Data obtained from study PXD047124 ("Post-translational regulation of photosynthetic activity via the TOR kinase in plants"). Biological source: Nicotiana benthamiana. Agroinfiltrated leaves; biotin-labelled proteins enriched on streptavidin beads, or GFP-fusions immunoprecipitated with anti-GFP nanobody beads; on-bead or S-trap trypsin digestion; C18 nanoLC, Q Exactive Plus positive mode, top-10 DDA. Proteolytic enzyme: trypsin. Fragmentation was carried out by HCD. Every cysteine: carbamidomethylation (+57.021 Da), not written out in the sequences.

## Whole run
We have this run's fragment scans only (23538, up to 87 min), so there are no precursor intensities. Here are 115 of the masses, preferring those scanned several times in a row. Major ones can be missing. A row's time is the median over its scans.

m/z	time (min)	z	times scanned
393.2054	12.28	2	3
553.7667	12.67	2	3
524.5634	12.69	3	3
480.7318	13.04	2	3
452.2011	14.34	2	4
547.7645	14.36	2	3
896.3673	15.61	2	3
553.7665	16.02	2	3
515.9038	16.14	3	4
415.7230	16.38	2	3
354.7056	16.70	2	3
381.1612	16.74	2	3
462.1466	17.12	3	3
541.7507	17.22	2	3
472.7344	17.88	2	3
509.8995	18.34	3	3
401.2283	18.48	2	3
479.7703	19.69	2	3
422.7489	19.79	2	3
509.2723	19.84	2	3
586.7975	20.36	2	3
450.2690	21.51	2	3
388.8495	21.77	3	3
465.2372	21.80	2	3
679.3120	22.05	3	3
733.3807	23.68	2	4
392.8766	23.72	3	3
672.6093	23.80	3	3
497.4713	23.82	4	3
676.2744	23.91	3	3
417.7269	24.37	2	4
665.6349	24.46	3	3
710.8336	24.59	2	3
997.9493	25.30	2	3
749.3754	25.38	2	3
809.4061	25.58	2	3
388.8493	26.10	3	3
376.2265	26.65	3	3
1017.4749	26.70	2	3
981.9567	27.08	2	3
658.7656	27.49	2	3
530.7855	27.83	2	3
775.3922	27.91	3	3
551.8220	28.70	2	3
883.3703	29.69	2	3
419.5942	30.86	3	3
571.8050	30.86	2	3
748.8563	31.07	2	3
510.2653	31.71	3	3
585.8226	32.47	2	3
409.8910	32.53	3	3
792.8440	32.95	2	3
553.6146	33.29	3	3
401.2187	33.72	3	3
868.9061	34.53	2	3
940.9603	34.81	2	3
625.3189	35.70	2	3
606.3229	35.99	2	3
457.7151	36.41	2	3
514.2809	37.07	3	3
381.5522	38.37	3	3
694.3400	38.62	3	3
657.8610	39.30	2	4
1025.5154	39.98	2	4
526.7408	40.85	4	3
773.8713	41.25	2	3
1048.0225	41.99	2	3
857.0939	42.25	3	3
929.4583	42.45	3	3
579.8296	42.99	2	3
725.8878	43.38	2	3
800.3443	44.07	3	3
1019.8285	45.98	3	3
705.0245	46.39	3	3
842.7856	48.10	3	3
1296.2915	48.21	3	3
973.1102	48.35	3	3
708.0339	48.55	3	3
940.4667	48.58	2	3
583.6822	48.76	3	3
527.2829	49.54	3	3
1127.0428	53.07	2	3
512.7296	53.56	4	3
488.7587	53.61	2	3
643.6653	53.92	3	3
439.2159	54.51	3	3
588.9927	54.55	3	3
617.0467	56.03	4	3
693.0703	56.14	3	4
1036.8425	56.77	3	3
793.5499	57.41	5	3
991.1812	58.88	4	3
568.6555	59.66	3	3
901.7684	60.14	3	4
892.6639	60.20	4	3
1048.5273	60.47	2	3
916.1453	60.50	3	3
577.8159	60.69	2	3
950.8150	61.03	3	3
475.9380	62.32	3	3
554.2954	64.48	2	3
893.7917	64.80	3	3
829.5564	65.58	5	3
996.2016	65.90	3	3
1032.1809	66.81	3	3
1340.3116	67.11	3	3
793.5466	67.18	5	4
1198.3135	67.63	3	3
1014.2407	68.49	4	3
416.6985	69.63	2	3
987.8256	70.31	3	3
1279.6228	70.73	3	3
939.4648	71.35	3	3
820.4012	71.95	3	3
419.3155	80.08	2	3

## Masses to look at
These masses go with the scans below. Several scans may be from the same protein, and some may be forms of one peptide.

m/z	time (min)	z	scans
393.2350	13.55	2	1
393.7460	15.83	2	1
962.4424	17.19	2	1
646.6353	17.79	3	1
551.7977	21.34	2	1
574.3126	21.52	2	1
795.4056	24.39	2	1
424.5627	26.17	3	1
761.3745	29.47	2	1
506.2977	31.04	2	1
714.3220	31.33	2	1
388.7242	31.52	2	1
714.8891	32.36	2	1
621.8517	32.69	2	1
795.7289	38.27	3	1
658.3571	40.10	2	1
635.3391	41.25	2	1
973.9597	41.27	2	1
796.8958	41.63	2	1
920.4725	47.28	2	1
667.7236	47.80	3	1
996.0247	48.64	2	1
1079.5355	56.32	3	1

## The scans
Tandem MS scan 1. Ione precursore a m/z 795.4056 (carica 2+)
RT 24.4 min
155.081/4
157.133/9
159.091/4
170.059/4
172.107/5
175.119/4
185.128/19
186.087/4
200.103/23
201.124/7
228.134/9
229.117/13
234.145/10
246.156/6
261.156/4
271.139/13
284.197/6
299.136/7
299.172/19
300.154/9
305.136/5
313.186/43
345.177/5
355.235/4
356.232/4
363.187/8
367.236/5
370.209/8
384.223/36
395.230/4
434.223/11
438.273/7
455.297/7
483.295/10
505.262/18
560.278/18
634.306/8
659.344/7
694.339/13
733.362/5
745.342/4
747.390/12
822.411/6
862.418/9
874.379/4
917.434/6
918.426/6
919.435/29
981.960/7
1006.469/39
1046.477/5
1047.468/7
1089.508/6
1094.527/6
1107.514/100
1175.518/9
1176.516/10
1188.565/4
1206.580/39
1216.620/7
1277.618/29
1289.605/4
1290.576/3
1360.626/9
Ion assignments: 234.145 y2 +SK, 363.187 y3 +E, 434.223 y4 +A, 505.262 y5 +A, 634.306 y6 +E, 747.390 y7 +L, 862.418 y8 +D, 919.435 y9 +G, 1006.469 y10 +S, 1107.514 y11 +T, 1206.580 y12 +V, 1277.618 y13 +A, 185.128 b2 +LA, 313.186 b3 +Q, 384.223 b4 +A, 483.295 b5 +V, 345.177 y3-18, 1089.508 y11-18, 1188.565 y12-18, 694.339 y14-18^2, 157.133 a2, 356.232 a4, 455.297 a5, 172.107 internal-AQ-28, 200.103 internal-AQ, 201.124 internal-VT, 229.117 internal-DL, 271.139 internal-AQA, 299.172 internal-QAV, 370.209 internal-AQAV
Candidates, best first:
1. LAQAVTSGDLEAAESK (confidence 0.99)

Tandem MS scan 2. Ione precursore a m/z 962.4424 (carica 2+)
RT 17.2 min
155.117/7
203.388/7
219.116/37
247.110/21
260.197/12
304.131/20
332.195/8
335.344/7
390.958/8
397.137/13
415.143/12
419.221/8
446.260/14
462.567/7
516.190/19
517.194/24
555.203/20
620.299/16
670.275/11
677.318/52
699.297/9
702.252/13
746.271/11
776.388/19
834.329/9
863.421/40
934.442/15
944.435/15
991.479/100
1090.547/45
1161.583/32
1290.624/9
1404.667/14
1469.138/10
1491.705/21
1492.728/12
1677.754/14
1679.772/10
Ion assignments: 332.195 y3 +GQK, 419.221 y4 +S, 620.299 y7 +GGS, 677.318 y8 +G, 776.388 y9 +V, 863.421 y10 +S, 991.479 y12 +GA, 1090.547 y13 +V, 1161.583 y14 +A, 1290.624 y15 +E, 1404.667 y16 +N, 1491.705 y17 +S, 1677.754 y19 +GE, 247.110 b2 +M(+15.99)V, 304.131 b3 +G, 834.329 b8, 699.297 b7-64, 746.271 b7-17, 219.116 a2
Candidates, best first:
1. M(+15.99)VGESNEAVGASVGGGSSGQK (confidence 0.99)

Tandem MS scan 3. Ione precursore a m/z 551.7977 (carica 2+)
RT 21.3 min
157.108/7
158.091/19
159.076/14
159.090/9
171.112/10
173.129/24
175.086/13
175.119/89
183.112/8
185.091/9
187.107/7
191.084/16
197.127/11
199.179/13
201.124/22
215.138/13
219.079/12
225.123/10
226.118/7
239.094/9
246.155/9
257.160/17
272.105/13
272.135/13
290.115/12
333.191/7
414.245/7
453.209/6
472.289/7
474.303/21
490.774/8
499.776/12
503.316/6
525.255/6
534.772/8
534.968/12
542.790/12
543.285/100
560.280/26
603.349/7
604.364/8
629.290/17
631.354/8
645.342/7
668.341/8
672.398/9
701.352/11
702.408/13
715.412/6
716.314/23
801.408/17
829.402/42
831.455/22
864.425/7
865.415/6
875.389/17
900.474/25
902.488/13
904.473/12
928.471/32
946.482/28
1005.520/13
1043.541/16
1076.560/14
Ion assignments: 175.119 y1 +R, 474.303 y4 +SLV, 603.349 y5 +E, 702.408 y6 +V, 831.455 y7 +E, 946.482 y8 +D, 272.135 b2 +RD, 629.290 b5 +EVE, 716.314 b6 +S, 829.402 b7 +L, 928.471 b8 +V, 157.108 y1-18, 158.091 y1-17, 257.160 y2-17, 801.408 a7, 900.474 a8, 542.790 p-18^2, 543.285 p-17^2, 173.129 internal-SL-28, 183.112 internal-SL-18, 201.124 internal-SL
Candidates, best first:
1. RDEVESLVR (confidence 0.99)

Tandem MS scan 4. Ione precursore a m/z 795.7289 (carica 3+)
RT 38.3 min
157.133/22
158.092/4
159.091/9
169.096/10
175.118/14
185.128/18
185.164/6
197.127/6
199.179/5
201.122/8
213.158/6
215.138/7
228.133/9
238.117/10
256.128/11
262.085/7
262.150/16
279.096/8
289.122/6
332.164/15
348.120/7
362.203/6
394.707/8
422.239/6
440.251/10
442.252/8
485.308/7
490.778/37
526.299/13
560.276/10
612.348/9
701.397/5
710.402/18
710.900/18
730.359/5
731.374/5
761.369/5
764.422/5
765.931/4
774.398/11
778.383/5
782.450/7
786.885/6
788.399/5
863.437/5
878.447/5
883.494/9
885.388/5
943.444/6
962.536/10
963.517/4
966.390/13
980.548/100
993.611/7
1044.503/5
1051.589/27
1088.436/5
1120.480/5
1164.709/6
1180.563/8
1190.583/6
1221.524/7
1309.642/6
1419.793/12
Ion assignments: 362.203 y4, 612.348 y6 +HL, 782.450 y8 +GL, 883.494 y9 +T, 442.252 y9^2, 980.548 y10 +P, 490.778 y10^2, 1051.589 y11 +A, 526.299 y11^2, 1419.793 y15, 710.402 y15^2, 185.128 b2 +AI, 332.164 b3 +M(+15.99), 966.390 b8, 1221.524 b11 +PGT, 962.536 y10-18, 963.517 y10-17, 701.397 y15-18^2, 157.133 a2, 774.398 p-64^3, 169.096 internal-AP, 197.127 internal-TL-18, 215.138 internal-TL, 228.133 internal-LGG, 238.117 internal-PGT-18, 256.128 internal-PGT, 262.085 internal-M(+15.99)N, 440.251 internal-PGTLA, 710.900 y15^2 isotope
Candidates, best first:
1. AIM(+15.99)NDFEEPGTLAPTGLHLGGTK (confidence 0.99)

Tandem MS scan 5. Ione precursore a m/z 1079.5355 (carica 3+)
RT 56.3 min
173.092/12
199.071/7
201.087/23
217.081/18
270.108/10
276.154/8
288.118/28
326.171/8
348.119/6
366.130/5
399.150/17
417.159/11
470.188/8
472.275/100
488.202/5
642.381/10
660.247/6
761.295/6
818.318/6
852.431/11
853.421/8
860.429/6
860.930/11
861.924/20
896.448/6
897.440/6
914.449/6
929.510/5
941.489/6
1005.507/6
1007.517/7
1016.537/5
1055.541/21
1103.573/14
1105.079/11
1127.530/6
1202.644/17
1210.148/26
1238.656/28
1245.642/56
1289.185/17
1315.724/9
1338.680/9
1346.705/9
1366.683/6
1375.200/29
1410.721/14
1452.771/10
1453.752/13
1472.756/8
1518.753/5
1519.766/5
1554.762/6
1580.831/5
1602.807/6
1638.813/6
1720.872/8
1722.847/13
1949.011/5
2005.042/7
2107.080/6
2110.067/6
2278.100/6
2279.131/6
Ion assignments: 276.154 y2 +EK, 472.275 y4 +PV, 642.381 y6 +GI, 929.510 y8 +WT, 1016.537 y9 +S, 1103.573 y10 +S, 1202.644 y11 +V, 1315.724 y12 +I, 1452.771 y13 +H, 1580.831 y14 +Q, 2110.067 y19, 1055.541 y19^2, 1105.079 y20^2 +V, 1210.148 y22^2 +PL, 1238.656 y23^2 +G, 1289.185 y24^2 +T, 1346.705 y25^2 +D, 1375.200 y26^2 +G, 1410.721 y27^2 +A, 1518.753 y29^2 +SE, 201.087 b2 +AE, 288.118 b3 +S, 417.159 b4 +E, 488.202 b5 +A, 660.247 b7 +GD, 761.295 b8 +T, 818.318 b9 +G, 1127.530 b12 +PLV, 1366.683 y26-17^2, 270.108 b3-18, 399.150 b4-18, 470.188 b5-18, 173.092 a2, 199.071 internal-ES-18, 217.081 internal-ES, 326.171 internal-PVE
Candidates, best first:
1. AESEAGDTGPLVTEADIQHIVSSWTGIPVEK (confidence 0.99)

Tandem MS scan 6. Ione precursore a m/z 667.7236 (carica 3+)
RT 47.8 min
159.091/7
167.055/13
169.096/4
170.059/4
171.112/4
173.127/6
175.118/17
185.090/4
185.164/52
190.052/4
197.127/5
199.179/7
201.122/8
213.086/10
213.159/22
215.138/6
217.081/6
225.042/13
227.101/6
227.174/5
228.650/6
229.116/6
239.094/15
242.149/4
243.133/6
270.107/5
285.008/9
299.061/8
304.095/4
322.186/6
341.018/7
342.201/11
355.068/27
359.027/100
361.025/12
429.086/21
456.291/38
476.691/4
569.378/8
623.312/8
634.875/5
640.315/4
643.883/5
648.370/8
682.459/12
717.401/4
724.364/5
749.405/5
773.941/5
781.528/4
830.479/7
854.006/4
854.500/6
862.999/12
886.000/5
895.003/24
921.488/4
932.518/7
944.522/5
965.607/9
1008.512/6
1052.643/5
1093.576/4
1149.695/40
Ion assignments: 175.118 y1 +R, 456.291 y4 +PAL, 228.650 y4^2, 569.378 y5 +I, 682.459 y6 +L, 781.528 y7 +V, 965.607 y9 +PS, 1052.643 y10 +S, 1149.695 y11 +P, 643.883 y12^2 +H, 717.401 y13^2 +M(+15.99), 773.941 y14^2 +L, 830.479 y15^2 +L, 895.003 y16^2 +E, 213.159 b2 +LV, 342.201 b3 +E, 634.875 y12-18^2, 862.999 y16-64^2, 886.000 y16-18^2, 185.164 a2, 169.096 internal-PA, 185.090 internal-PS, 199.179 internal-LL-28, 201.122 internal-VE-28, 215.138 internal-EL-28, 227.174 internal-LL, 229.116 internal-VE, 243.133 internal-EL
Candidates, best first:
1. LVELLM(+15.99)HPSPSVLIPALR (confidence 0.99)

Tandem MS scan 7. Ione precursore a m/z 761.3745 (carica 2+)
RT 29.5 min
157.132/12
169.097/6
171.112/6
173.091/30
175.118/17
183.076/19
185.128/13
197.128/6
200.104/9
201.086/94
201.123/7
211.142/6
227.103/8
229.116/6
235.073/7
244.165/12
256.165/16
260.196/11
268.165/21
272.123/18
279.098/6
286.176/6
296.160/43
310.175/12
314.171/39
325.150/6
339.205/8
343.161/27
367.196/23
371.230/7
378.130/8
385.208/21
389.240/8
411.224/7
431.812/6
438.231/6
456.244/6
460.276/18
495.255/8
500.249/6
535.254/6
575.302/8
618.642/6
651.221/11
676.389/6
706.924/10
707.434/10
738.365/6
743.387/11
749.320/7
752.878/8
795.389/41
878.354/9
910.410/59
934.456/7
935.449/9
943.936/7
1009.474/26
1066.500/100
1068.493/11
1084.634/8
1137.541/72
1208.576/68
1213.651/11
Ion assignments: 260.196 y2 +IK, 389.240 y3 +E, 460.276 y4 +A, 575.302 y5 +D, 738.365 y6 +Y, 795.389 y7 +G, 910.410 y8 +D, 1009.474 y9 +V, 1066.500 y10 +G, 1137.541 y11 +A, 1208.576 y12 +A, 201.086 b2 +EA, 314.171 b3 +I, 385.208 b4 +A, 456.244 b5 +A, 371.230 y3-18, 183.076 b2-18, 296.160 b3-18, 367.196 b4-18, 438.231 b5-18, 495.255 b6-18, 173.091 a2, 286.176 a3, 157.132 internal-AI-28, 185.128 internal-AI, 200.104 internal-AAG, 256.165 internal-AIA, 272.123 internal-GVD, 279.098 internal-YD, 343.161 internal-AGVD
Candidates, best first:
1. EAIAAGVDGYDAEIK (confidence 0.99)

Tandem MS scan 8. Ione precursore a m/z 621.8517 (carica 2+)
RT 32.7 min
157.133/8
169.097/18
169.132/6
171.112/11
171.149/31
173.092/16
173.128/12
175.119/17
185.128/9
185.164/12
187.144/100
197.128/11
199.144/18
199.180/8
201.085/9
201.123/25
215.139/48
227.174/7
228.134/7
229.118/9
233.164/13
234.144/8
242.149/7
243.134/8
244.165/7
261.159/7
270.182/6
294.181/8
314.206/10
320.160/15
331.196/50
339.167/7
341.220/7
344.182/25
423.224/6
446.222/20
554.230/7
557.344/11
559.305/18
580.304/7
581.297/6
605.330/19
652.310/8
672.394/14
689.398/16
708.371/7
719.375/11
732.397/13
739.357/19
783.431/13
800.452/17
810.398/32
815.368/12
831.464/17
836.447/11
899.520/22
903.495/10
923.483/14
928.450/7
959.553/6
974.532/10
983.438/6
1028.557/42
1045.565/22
Ion assignments: 234.144 y2 +SK, 331.196 y3 +P, 446.222 y4 +D, 559.305 y5 +L, 672.394 y6 +I, 800.452 y7 +Q, 899.520 y8 +V, 1028.557 y9 +E, 215.139 b2 +TL, 344.182 b3 +E, 783.431 y7-17, 197.128 b2-18, 187.144 a2
Candidates, best first:
1. TLEVQILDPSK (confidence 0.99)
Likely interfering peptide: TAFLASASAFEK, 2+, precursor 621.82. Ions: 173.092 b2, 320.160 b3, 423.224 y3, 739.357 y7, 810.398 y8, 923.483 y9

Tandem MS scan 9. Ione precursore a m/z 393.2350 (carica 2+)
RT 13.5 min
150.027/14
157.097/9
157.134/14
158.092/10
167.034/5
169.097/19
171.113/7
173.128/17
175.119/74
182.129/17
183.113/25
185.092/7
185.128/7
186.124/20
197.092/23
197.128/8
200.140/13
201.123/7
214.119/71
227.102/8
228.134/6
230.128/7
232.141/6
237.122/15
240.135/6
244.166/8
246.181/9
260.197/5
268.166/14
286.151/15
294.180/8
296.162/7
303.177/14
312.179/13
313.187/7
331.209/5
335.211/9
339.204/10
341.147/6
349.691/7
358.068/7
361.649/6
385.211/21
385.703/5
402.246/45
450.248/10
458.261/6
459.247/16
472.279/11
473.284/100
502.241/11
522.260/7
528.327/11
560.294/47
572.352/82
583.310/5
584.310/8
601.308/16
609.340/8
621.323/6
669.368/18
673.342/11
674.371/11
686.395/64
Ion assignments: 175.119 y1 +R, 303.177 y2 +Q, 402.246 y3 +V, 473.284 y4 +A, 572.352 y5 +V, 686.395 y6 +N, 214.119 b2 +VN, 313.187 b3 +V, 158.092 y1-17, 286.151 y2-17, 669.368 y6-17, 197.092 b2-17, 296.162 b3-17, 186.124 a2, 171.113 internal-VA, 200.140 internal-VQ-28, 228.134 internal-VQ
Candidates, best first:
1. VNVAVQR (confidence 0.99)

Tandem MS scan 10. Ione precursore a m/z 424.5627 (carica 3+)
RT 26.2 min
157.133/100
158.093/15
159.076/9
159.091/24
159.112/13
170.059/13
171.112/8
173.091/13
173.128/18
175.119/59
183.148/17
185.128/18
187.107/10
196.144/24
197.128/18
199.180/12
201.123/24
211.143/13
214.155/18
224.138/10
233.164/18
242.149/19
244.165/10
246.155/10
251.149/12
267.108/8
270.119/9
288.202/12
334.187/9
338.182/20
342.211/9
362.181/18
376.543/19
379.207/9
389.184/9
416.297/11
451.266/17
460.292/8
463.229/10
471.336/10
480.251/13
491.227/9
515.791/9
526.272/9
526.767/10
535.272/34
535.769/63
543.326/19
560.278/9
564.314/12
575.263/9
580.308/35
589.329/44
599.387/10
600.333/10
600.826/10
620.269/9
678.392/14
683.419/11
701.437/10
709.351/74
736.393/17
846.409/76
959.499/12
Ion assignments: 175.119 y1 +R, 338.182 y2 +Y, 451.266 y3 +I, 580.308 y4 +E, 709.351 y5 +E, 846.409 y6 +H, 959.499 y7 +I, 480.251 y7^2, 600.826 y9^2 +LQ, 185.128 b2 +AL, 158.093 y1-17, 535.272 y8-18^2, 535.769 y8-17^2, 157.133 a2, 214.155 internal-LQ-28, 242.149 internal-LQ, 251.149 internal-IH, 267.108 internal-HE, 379.207 internal-QIH
Candidates, best first:
1. ALQIHEEIYR (confidence 0.99)

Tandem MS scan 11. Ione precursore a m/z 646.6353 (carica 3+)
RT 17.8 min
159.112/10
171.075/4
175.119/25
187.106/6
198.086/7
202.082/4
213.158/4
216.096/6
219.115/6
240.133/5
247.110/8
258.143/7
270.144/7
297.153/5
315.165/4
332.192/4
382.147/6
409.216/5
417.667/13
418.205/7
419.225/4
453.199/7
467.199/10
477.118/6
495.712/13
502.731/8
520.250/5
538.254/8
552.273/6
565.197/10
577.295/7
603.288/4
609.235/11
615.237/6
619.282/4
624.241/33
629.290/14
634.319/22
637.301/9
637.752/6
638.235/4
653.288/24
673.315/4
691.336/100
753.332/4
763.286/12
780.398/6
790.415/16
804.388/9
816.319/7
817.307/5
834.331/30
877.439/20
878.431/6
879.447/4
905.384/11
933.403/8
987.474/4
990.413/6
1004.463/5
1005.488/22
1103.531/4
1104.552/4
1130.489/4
Ion assignments: 332.192 y3 +GQK, 419.225 y4 +S, 577.295 y6 +GT, 634.319 y7 +G, 691.336 y8 +G, 790.415 y9 +V, 877.439 y10 +S, 1005.488 y12 +GA, 1104.552 y13 +V, 247.110 b2 +M(+15.99)V, 763.286 b7, 834.331 b8 +A, 933.403 b9 +V, 990.413 b10 +G, 258.143 y2-17, 315.165 y3-17, 673.315 y8-18, 987.474 y12-18, 240.133 b3-64, 816.319 b8-18, 817.307 b8-17, 1130.489 b12-18, 219.115 a2, 159.112 internal-SV-28, 187.106 internal-SV, 198.086 internal-GAS-18, 202.082 internal-SN, 216.096 internal-GAS
Candidates, best first:
1. M(+15.99)VGESNEAVGASVGGGTSGQK (confidence 0.99)

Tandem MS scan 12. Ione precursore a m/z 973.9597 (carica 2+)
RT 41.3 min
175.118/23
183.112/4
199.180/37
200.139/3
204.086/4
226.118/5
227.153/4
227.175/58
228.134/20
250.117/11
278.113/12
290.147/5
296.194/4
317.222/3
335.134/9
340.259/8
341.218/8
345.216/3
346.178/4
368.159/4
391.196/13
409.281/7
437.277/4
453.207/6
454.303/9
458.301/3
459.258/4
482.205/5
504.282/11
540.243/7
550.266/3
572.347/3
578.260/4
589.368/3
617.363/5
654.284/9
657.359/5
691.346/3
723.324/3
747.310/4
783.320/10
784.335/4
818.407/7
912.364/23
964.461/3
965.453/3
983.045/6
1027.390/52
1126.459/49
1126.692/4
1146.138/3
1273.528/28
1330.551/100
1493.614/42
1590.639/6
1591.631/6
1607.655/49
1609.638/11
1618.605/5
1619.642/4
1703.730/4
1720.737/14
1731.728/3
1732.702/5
Ion assignments: 175.118 y1 +R, 290.147 y2 +D, 453.207 y3 +Y, 540.243 y4 +S, 654.284 y5 +N, 783.320 y6 +E, 912.364 y7 +E, 1027.390 y8 +D, 1126.459 y9 +V, 1273.528 y10 +F, 1330.551 y11 +G, 1493.614 y12 +Y, 747.310 y12^2, 1607.655 y13 +N, 1720.737 y14 +I, 227.175 b2 +LL, 340.259 b3 +I, 454.303 b4 +N, 617.363 b5 +Y, 1590.639 y13-17, 437.277 b4-17, 657.359 b6-17, 199.180 a2, 589.368 a5, 200.139 internal-IN-28, 228.134 internal-IN, 250.117 internal-NY-28, 278.113 internal-NY, 335.134 internal-NYG, 341.218 internal-LIN, 368.159 internal-YGF, 391.196 internal-INY, 482.205 internal-NYGF, 504.282 internal-LINY, 1591.631 y13-17 isotope
Candidates, best first:
1. LLINYGFVDEENSYDR (confidence 0.99)

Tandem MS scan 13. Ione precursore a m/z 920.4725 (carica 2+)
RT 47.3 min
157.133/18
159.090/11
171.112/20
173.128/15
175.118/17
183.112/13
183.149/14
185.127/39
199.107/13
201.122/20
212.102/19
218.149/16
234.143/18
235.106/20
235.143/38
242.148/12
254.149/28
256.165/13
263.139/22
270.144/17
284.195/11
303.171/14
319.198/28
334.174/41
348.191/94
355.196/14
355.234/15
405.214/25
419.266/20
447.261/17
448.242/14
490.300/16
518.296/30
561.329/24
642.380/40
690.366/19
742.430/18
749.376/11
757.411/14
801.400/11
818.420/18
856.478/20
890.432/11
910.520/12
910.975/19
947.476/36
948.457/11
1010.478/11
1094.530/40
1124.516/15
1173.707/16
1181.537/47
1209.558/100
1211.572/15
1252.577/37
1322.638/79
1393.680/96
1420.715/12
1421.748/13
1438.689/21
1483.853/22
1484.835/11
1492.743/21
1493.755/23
Ion assignments: 218.149 y2 +AK, 319.198 y3 +T, 448.242 y4 +E, 561.329 y5 +L, 690.366 y6 +E, 818.420 y7 +Q, 947.476 y8 +E, 1094.530 y9 +F, 1209.558 y10 +D, 1322.638 y11 +L, 1393.680 y12 +A, 1492.743 y13 +V, 185.127 b2 +LA, 348.191 b3 +Y, 447.261 b4 +V, 518.296 b5 +A, 201.122 y2-17, 801.400 y7-17, 157.133 a2, 419.266 a4, 490.300 a5, 171.112 internal-VA, 235.106 internal-AY, 235.143 internal-YV-28, 263.139 internal-YV, 284.195 internal-VAL, 334.174 internal-AYV, 405.214 internal-AYVA, 1493.755 y13 isotope
Candidates, best first:
1. LAYVALDFEQELETAK (confidence 0.99)

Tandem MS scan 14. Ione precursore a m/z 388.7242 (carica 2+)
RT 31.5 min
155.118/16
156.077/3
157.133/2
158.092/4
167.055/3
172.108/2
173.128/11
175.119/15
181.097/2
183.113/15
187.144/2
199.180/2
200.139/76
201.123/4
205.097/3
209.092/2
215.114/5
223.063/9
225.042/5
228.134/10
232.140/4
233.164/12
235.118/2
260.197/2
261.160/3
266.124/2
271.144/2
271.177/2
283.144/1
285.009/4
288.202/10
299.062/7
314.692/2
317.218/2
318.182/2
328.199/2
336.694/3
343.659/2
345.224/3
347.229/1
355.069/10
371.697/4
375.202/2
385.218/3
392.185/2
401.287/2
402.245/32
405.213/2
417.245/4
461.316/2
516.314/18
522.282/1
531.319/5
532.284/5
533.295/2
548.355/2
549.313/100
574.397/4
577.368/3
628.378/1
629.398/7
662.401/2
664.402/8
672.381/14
Ion assignments: 175.119 y1 +R, 232.140 y2 +G, 345.224 y3 +L, 402.245 y4 +G, 549.313 y5 +F, 662.401 y6 +I, 228.134 b2 +NI, 375.202 b3 +F, 158.092 y1-17, 215.114 y2-17, 328.199 y3-17, 385.218 y4-17, 532.284 y5-17, 200.139 a2, 205.097 internal-FG, 233.164 internal-IF-28, 261.160 internal-IF, 318.182 internal-IFG
Candidates, best first:
1. NIFGLGR (confidence 0.99)

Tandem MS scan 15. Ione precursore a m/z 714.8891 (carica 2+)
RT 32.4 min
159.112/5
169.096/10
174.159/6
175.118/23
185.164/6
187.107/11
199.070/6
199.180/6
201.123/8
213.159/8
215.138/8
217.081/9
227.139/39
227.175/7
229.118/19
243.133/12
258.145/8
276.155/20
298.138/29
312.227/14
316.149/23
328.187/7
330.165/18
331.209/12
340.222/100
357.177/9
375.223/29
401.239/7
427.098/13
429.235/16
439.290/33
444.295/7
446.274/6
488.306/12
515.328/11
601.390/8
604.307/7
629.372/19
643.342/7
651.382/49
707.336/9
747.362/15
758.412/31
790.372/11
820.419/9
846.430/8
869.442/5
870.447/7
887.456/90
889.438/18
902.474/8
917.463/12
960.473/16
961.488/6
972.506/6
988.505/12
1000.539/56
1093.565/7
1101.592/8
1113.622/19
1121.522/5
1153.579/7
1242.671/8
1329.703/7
Ion assignments: 175.118 y1 +R, 446.274 y4 +GIT, 747.362 y7 +GED, 846.430 y8 +V, 917.463 y9 +A, 988.505 y10 +A, 1101.592 y11 +L, 1329.703 y13 +EV, 229.118 b2 +VE, 328.187 b3 +V, 201.123 a2
Candidates, best first:
1. VEVLAAVGEDGITR (confidence 0.90)

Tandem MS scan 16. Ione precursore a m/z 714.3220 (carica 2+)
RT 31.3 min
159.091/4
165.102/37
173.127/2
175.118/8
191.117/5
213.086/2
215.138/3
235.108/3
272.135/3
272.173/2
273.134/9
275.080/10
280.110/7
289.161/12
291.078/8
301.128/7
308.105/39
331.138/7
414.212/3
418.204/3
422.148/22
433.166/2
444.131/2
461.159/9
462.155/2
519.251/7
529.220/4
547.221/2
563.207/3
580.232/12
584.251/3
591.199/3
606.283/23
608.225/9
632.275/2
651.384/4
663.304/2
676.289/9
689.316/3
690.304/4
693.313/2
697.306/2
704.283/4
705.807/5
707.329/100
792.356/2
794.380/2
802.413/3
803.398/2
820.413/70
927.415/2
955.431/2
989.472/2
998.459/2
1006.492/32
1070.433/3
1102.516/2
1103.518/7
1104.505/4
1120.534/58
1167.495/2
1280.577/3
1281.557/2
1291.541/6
Ion assignments: 175.118 y1 +R, 289.161 y2 +N, 418.204 y3 +E, 519.251 y4 +T, 606.283 y5 +S, 707.329 y6 +T, 820.413 y7 +I, 1006.492 y8 +W, 1120.534 y9 +N, 308.105 b2 +FC, 422.148 b3 +N, 608.225 b4 +W, 272.135 y2-17, 689.316 y6-18, 690.304 y6-17, 989.472 y8-17, 1102.516 y9-18, 1103.518 y9-17, 632.275 y10-17^2, 591.199 b4-17, 704.283 b5-17, 280.110 a2, 580.232 a4, 705.807 p-17^2, 215.138 internal-IT, 273.134 internal-NW-28, 275.080 internal-CN, 301.128 internal-NW, 414.212 internal-NWI, 461.159 internal-CNW, 159.091 Imm-W
Candidates, best first:
1. FCNWITSTENR (confidence 0.99)

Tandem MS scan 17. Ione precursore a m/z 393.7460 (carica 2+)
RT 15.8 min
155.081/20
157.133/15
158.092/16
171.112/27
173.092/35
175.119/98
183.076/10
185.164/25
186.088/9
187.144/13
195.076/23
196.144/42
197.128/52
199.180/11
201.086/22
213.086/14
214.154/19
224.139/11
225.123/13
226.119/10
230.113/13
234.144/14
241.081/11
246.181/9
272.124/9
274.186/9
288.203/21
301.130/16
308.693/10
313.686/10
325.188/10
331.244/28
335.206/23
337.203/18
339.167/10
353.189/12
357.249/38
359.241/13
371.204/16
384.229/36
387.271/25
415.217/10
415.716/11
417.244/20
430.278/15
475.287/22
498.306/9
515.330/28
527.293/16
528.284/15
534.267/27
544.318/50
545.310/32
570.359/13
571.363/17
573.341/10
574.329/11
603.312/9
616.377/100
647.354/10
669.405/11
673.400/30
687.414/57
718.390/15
Ion assignments: 175.119 y1 +R, 274.186 y2 +V, 387.271 y3 +L, 515.330 y4 +Q, 616.377 y5 +T, 308.693 y5^2, 687.414 y6 +A, 171.112 b2 +VA, 158.092 y1-17, 498.306 y4-17, 669.405 y6-18, 335.206 y6-18^2
Candidates, best first:
1. VATQLVR (confidence 0.99)

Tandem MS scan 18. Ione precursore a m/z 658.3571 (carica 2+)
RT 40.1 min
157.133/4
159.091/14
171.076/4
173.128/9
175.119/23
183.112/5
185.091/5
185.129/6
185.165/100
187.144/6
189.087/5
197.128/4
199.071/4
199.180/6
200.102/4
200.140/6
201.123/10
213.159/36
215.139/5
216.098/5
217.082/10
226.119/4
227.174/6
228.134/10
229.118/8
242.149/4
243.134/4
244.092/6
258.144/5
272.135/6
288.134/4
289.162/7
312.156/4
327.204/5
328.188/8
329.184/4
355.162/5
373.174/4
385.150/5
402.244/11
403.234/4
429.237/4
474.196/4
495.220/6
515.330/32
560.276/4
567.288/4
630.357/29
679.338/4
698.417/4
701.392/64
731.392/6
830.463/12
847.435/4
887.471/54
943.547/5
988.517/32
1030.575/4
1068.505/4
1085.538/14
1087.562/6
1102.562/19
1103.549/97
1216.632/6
Ion assignments: 175.119 y1 +R, 289.162 y2 +N, 402.244 y3 +I, 515.330 y4 +I, 630.357 y5 +D, 701.392 y6 +A, 887.471 y7 +W, 988.517 y8 +T, 1103.549 y9 +N(+0.98), 1216.632 y10 +I, 213.159 b2 +VI, 328.188 b3 +N(+0.98), 429.237 b4 +T, 272.135 y2-17, 1085.538 y9-18, 185.165 a2, 189.087 internal-N(+0.98)T-28, 199.071 internal-N(+0.98)T-18, 199.180 internal-II-28, 200.140 internal-IN-28, 201.123 internal-IN(+0.98)-28, 217.082 internal-N(+0.98)T, 227.174 internal-II, 228.134 internal-IN, 229.118 internal-IN(+0.98), 288.134 internal-TW, 474.196 internal-N(+0.98)TWA, 159.091 Imm-W
Candidates, best first:
1. VIN(+0.98)TWADIINR (confidence 0.99)

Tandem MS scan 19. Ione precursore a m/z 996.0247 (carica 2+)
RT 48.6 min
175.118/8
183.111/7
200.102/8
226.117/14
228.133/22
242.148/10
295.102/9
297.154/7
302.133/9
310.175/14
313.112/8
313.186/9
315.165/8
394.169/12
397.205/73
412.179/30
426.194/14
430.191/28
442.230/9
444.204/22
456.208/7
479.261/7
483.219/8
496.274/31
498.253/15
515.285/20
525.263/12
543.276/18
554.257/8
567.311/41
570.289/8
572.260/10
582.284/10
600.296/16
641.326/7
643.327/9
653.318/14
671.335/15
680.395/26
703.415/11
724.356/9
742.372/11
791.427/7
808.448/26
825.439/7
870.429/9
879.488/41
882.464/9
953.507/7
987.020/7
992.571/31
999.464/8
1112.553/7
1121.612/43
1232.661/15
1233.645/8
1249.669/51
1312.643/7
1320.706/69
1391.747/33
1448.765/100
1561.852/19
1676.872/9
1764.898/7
Ion assignments: 310.175 y2 +YK, 397.205 y3 +S, 496.274 y4 +V, 567.311 y5 +A, 680.395 y6 +L, 808.448 y7 +Q, 879.488 y8 +A, 992.571 y9 +L, 1121.612 y10 +E, 1249.669 y11 +Q, 1320.706 y12 +A, 1391.747 y13 +A, 1448.765 y14 +G, 1561.852 y15 +L, 1676.872 y16 +D, 882.464 y17^2 +S, 228.133 b3 +AGV, 315.165 b4 +S, 430.191 b5 +D, 543.276 b6 +L, 600.296 b7 +G, 671.335 b8 +A, 742.372 b9 +A, 870.429 b10 +Q, 999.464 b11 +E, 1112.553 b12 +L, 791.427 y7-17, 1232.661 y11-17, 297.154 b4-18, 412.179 b5-18, 525.263 b6-18, 582.284 b7-18, 653.318 b8-18, 724.356 b9-18, 987.020 p-18^2, 200.102 internal-AQ, 242.148 internal-QL, 302.133 internal-VSD, 313.186 internal-LAQ, 442.230 internal-AQEL
Candidates, best first:
1. AGVSDLGAAQELAQLAVSYK (confidence 0.99)

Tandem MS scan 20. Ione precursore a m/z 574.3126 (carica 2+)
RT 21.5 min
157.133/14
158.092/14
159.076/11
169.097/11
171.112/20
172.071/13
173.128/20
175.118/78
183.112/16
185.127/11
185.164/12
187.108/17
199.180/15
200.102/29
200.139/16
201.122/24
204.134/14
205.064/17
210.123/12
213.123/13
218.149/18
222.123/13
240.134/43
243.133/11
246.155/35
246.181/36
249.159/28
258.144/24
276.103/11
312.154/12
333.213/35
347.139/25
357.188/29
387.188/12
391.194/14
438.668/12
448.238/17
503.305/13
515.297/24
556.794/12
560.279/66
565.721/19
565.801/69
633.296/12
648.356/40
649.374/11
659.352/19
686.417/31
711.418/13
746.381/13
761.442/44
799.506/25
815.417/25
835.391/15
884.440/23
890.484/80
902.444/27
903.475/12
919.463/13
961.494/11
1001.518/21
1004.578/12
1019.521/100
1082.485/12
Ion assignments: 246.181 y2 +VK, 333.213 y3 +S, 448.238 y4 +D, 648.356 y6 +SL, 761.442 y7 +L, 890.484 y8 +E, 1019.521 y9 +E, 258.144 b2 +KE, 387.188 b3 +E, 815.417 b7, 902.444 b8 +S, 1001.518 b9 +V, 240.134 b2-18, 884.440 b8-18, 565.801 p-17^2
Candidates, best first:
1. KEELSLDSVK (confidence 0.99)

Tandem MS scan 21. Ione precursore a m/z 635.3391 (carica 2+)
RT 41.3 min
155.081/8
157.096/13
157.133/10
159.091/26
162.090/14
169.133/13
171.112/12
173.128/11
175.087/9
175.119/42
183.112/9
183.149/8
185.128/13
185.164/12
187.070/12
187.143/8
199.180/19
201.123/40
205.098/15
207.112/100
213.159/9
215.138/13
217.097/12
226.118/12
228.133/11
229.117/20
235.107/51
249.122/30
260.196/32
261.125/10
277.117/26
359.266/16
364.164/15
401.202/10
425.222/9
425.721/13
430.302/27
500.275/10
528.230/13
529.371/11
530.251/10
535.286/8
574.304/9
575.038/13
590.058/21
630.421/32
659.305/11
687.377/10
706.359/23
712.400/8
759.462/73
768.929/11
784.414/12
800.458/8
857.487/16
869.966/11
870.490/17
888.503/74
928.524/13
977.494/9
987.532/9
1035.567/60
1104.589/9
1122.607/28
Ion assignments: 260.196 y2 +LK, 359.266 y3 +V, 430.302 y4 +A, 529.371 y5 +V, 630.421 y6 +T, 759.462 y7 +E, 888.503 y8 +E, 1035.567 y9 +F, 1122.607 y10 +S, 235.107 b2 +FS, 870.490 y8-18, 1104.589 y10-18, 217.097 b2-18, 364.164 b3-18, 207.112 a2, 171.112 internal-VA, 173.128 internal-TV-28, 183.112 internal-TV-18, 185.164 internal-VL-28, 201.123 internal-TV, 213.159 internal-VL, 249.122 internal-FE-28, 277.117 internal-FE, 401.202 internal-ETVA
Candidates, best first:
1. FSFEETVAVLK (confidence 0.99)

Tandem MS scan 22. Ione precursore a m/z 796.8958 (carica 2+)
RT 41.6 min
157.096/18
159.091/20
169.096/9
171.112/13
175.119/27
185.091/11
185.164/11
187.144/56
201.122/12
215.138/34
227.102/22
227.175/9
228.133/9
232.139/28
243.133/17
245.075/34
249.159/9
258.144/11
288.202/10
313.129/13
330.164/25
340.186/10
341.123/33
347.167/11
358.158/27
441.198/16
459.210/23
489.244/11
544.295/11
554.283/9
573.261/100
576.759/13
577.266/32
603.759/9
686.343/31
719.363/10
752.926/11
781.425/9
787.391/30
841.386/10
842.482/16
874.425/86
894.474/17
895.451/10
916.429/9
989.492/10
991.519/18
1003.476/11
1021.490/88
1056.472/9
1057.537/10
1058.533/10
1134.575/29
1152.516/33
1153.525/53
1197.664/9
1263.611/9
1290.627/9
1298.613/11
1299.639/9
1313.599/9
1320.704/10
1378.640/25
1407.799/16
Ion assignments: nothing assigned
Candidates, best first: none found

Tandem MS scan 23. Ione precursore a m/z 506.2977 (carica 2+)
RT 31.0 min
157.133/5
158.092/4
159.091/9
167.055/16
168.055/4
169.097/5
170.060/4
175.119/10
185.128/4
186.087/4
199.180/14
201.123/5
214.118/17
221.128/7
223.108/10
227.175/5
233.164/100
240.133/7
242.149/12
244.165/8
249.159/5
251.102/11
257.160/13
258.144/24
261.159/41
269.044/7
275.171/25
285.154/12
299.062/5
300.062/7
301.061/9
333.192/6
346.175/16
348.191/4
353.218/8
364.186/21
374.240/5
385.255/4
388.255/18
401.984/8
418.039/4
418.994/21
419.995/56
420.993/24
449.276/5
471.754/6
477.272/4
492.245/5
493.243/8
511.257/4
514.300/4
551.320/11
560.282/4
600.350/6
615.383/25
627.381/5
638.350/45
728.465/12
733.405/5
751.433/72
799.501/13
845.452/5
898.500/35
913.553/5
Ion assignments: 275.171 y2 +QK, 388.255 y3 +I, 551.320 y4 +Y, 638.350 y5 +S, 751.433 y6 +I, 898.500 y7 +F, 261.159 b2 +IF, 374.240 b3 +I, 257.160 y2-18, 258.144 y2-17, 233.164 a2, 201.123 internal-IS, 223.108 internal-SY-28, 242.149 internal-IQ, 251.102 internal-SY, 346.175 internal-ISY-18, 348.191 internal-FIS, 364.186 internal-ISY, 477.272 internal-ISYI, 492.245 internal-SYIQ, 511.257 internal-FISY
Candidates, best first:
1. IFISYIQK (confidence 0.99)

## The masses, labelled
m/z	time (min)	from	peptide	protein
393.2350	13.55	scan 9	VNVAVQR	NADPH--cytochrome P450 reductase (A0A1U7X310)
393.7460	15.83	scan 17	VATQLVR	Histone-lysine N-methyltransferase setd3 (A0A1U7WDT9)
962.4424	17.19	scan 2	M(+15.99)VGESNEAVGASVGGGSSGQK	a variant or close relative of ATP-dependent Clp protease ATP-binding subunit clpA homolog CD4B, chloroplastic-like (A0A1U7W5K1)
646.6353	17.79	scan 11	M(+15.99)VGESNEAVGASVGGGTSGQK	ATP-dependent Clp protease ATP-binding subunit clpA homolog CD4B, chloroplastic-like (A0A1U7W5K1)
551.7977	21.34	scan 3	RDEVESLVR	Glycosyltransferase (A0A1U7WM64)
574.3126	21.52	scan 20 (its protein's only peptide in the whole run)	KEELSLDSVK	RNA helicase (A0A1U7YS18) (rests on one peptide)
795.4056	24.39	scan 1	LAQAVTSGDLEAAESK	Protein TIC110, chloroplastic (A0A1U7XRZ6)
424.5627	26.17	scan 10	ALQIHEEIYR	Protein TIC110, chloroplastic (A0A1U7XRZ6)
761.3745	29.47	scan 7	EAIAAGVDGYDAEIK	Protein TIC110, chloroplastic (A0A1U7XRZ6)
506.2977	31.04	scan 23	IFISYIQK	Protein TIC110, chloroplastic (A0A1U7XRZ6)
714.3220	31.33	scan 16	FCNWITSTENR	psbA
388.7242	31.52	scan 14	NIFGLGR	Protein TIC110, chloroplastic (A0A1U7XRZ6)
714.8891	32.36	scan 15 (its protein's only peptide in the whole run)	VEVLAAVGEDGITR	C-terminal binding protein AN (A0A1U7WNL4) (rests on one peptide)
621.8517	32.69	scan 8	TLEVQILDPSK	Synaptotagmin-1-like (A0A1U7Z0J1)
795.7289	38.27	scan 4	AIM(+15.99)NDFEEPGTLAPTGLHLGGTK	Profilin (A0A1U7WGL4)
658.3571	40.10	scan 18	VIN(+0.98)TWADIINR	psbA
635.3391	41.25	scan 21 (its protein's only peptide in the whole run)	FSFEETVAVLK	Uncharacterized protein LOC104228038 (A0A1U7WFI3) (rests on one peptide)
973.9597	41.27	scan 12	LLINYGFVDEENSYDR	Histone-lysine N-methyltransferase setd3 (A0A1U7WDT9)
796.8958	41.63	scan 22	not assigned	-
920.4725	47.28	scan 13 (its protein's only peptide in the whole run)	LAYVALDFEQELETAK	Actin-104 (P93375) (rests on one peptide)
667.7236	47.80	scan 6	LVELLM(+15.99)HPSPSVLIPALR	Importin subunit alpha (A1YUL9)
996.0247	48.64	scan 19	AGVSDLGAAQELAQLAVSYK	Protein TIC 62, chloroplastic (A0A1U7WAS8)
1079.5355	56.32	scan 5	AESEAGDTGPLVTEADIQHIVSSWTGIPVEK	ATP-dependent Clp protease ATP-binding subunit clpA homolog CD4B, chloroplastic-like (A0A1U7W5K1)

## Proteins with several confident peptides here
- Scans 1, 7, 10, 14 and 23: 5 peptides of Protein TIC110, chloroplastic (LOC104236906, A0A1U7XRZ6, Nicotiana sylvestris). These scans cover residues 323-329, 348-363, 381-390, 442-456 and 484-491 of its 882 residues.
- Scans 2, 5 and 11: 3 peptides of ATP-dependent Clp protease ATP-binding subunit clpA homolog CD4B, chloroplastic-like (LOC104220376, A0A1U7W5K1, Nicotiana sylvestris) or of its close relatives.
- Scans 12 and 17: 2 peptides of Histone-lysine N-methyltransferase setd3 (LOC104223142, A0A1U7WDT9, Nicotiana sylvestris). These scans cover residues 335-350 and 469-475 of its 512 residues.
- Scans 16 and 18: 2 peptides of Photosystem II protein D1 (psbA, Q3C1G3, Nicotiana sylvestris). These scans cover residues 17-27 and 313-323 of its 353 residues.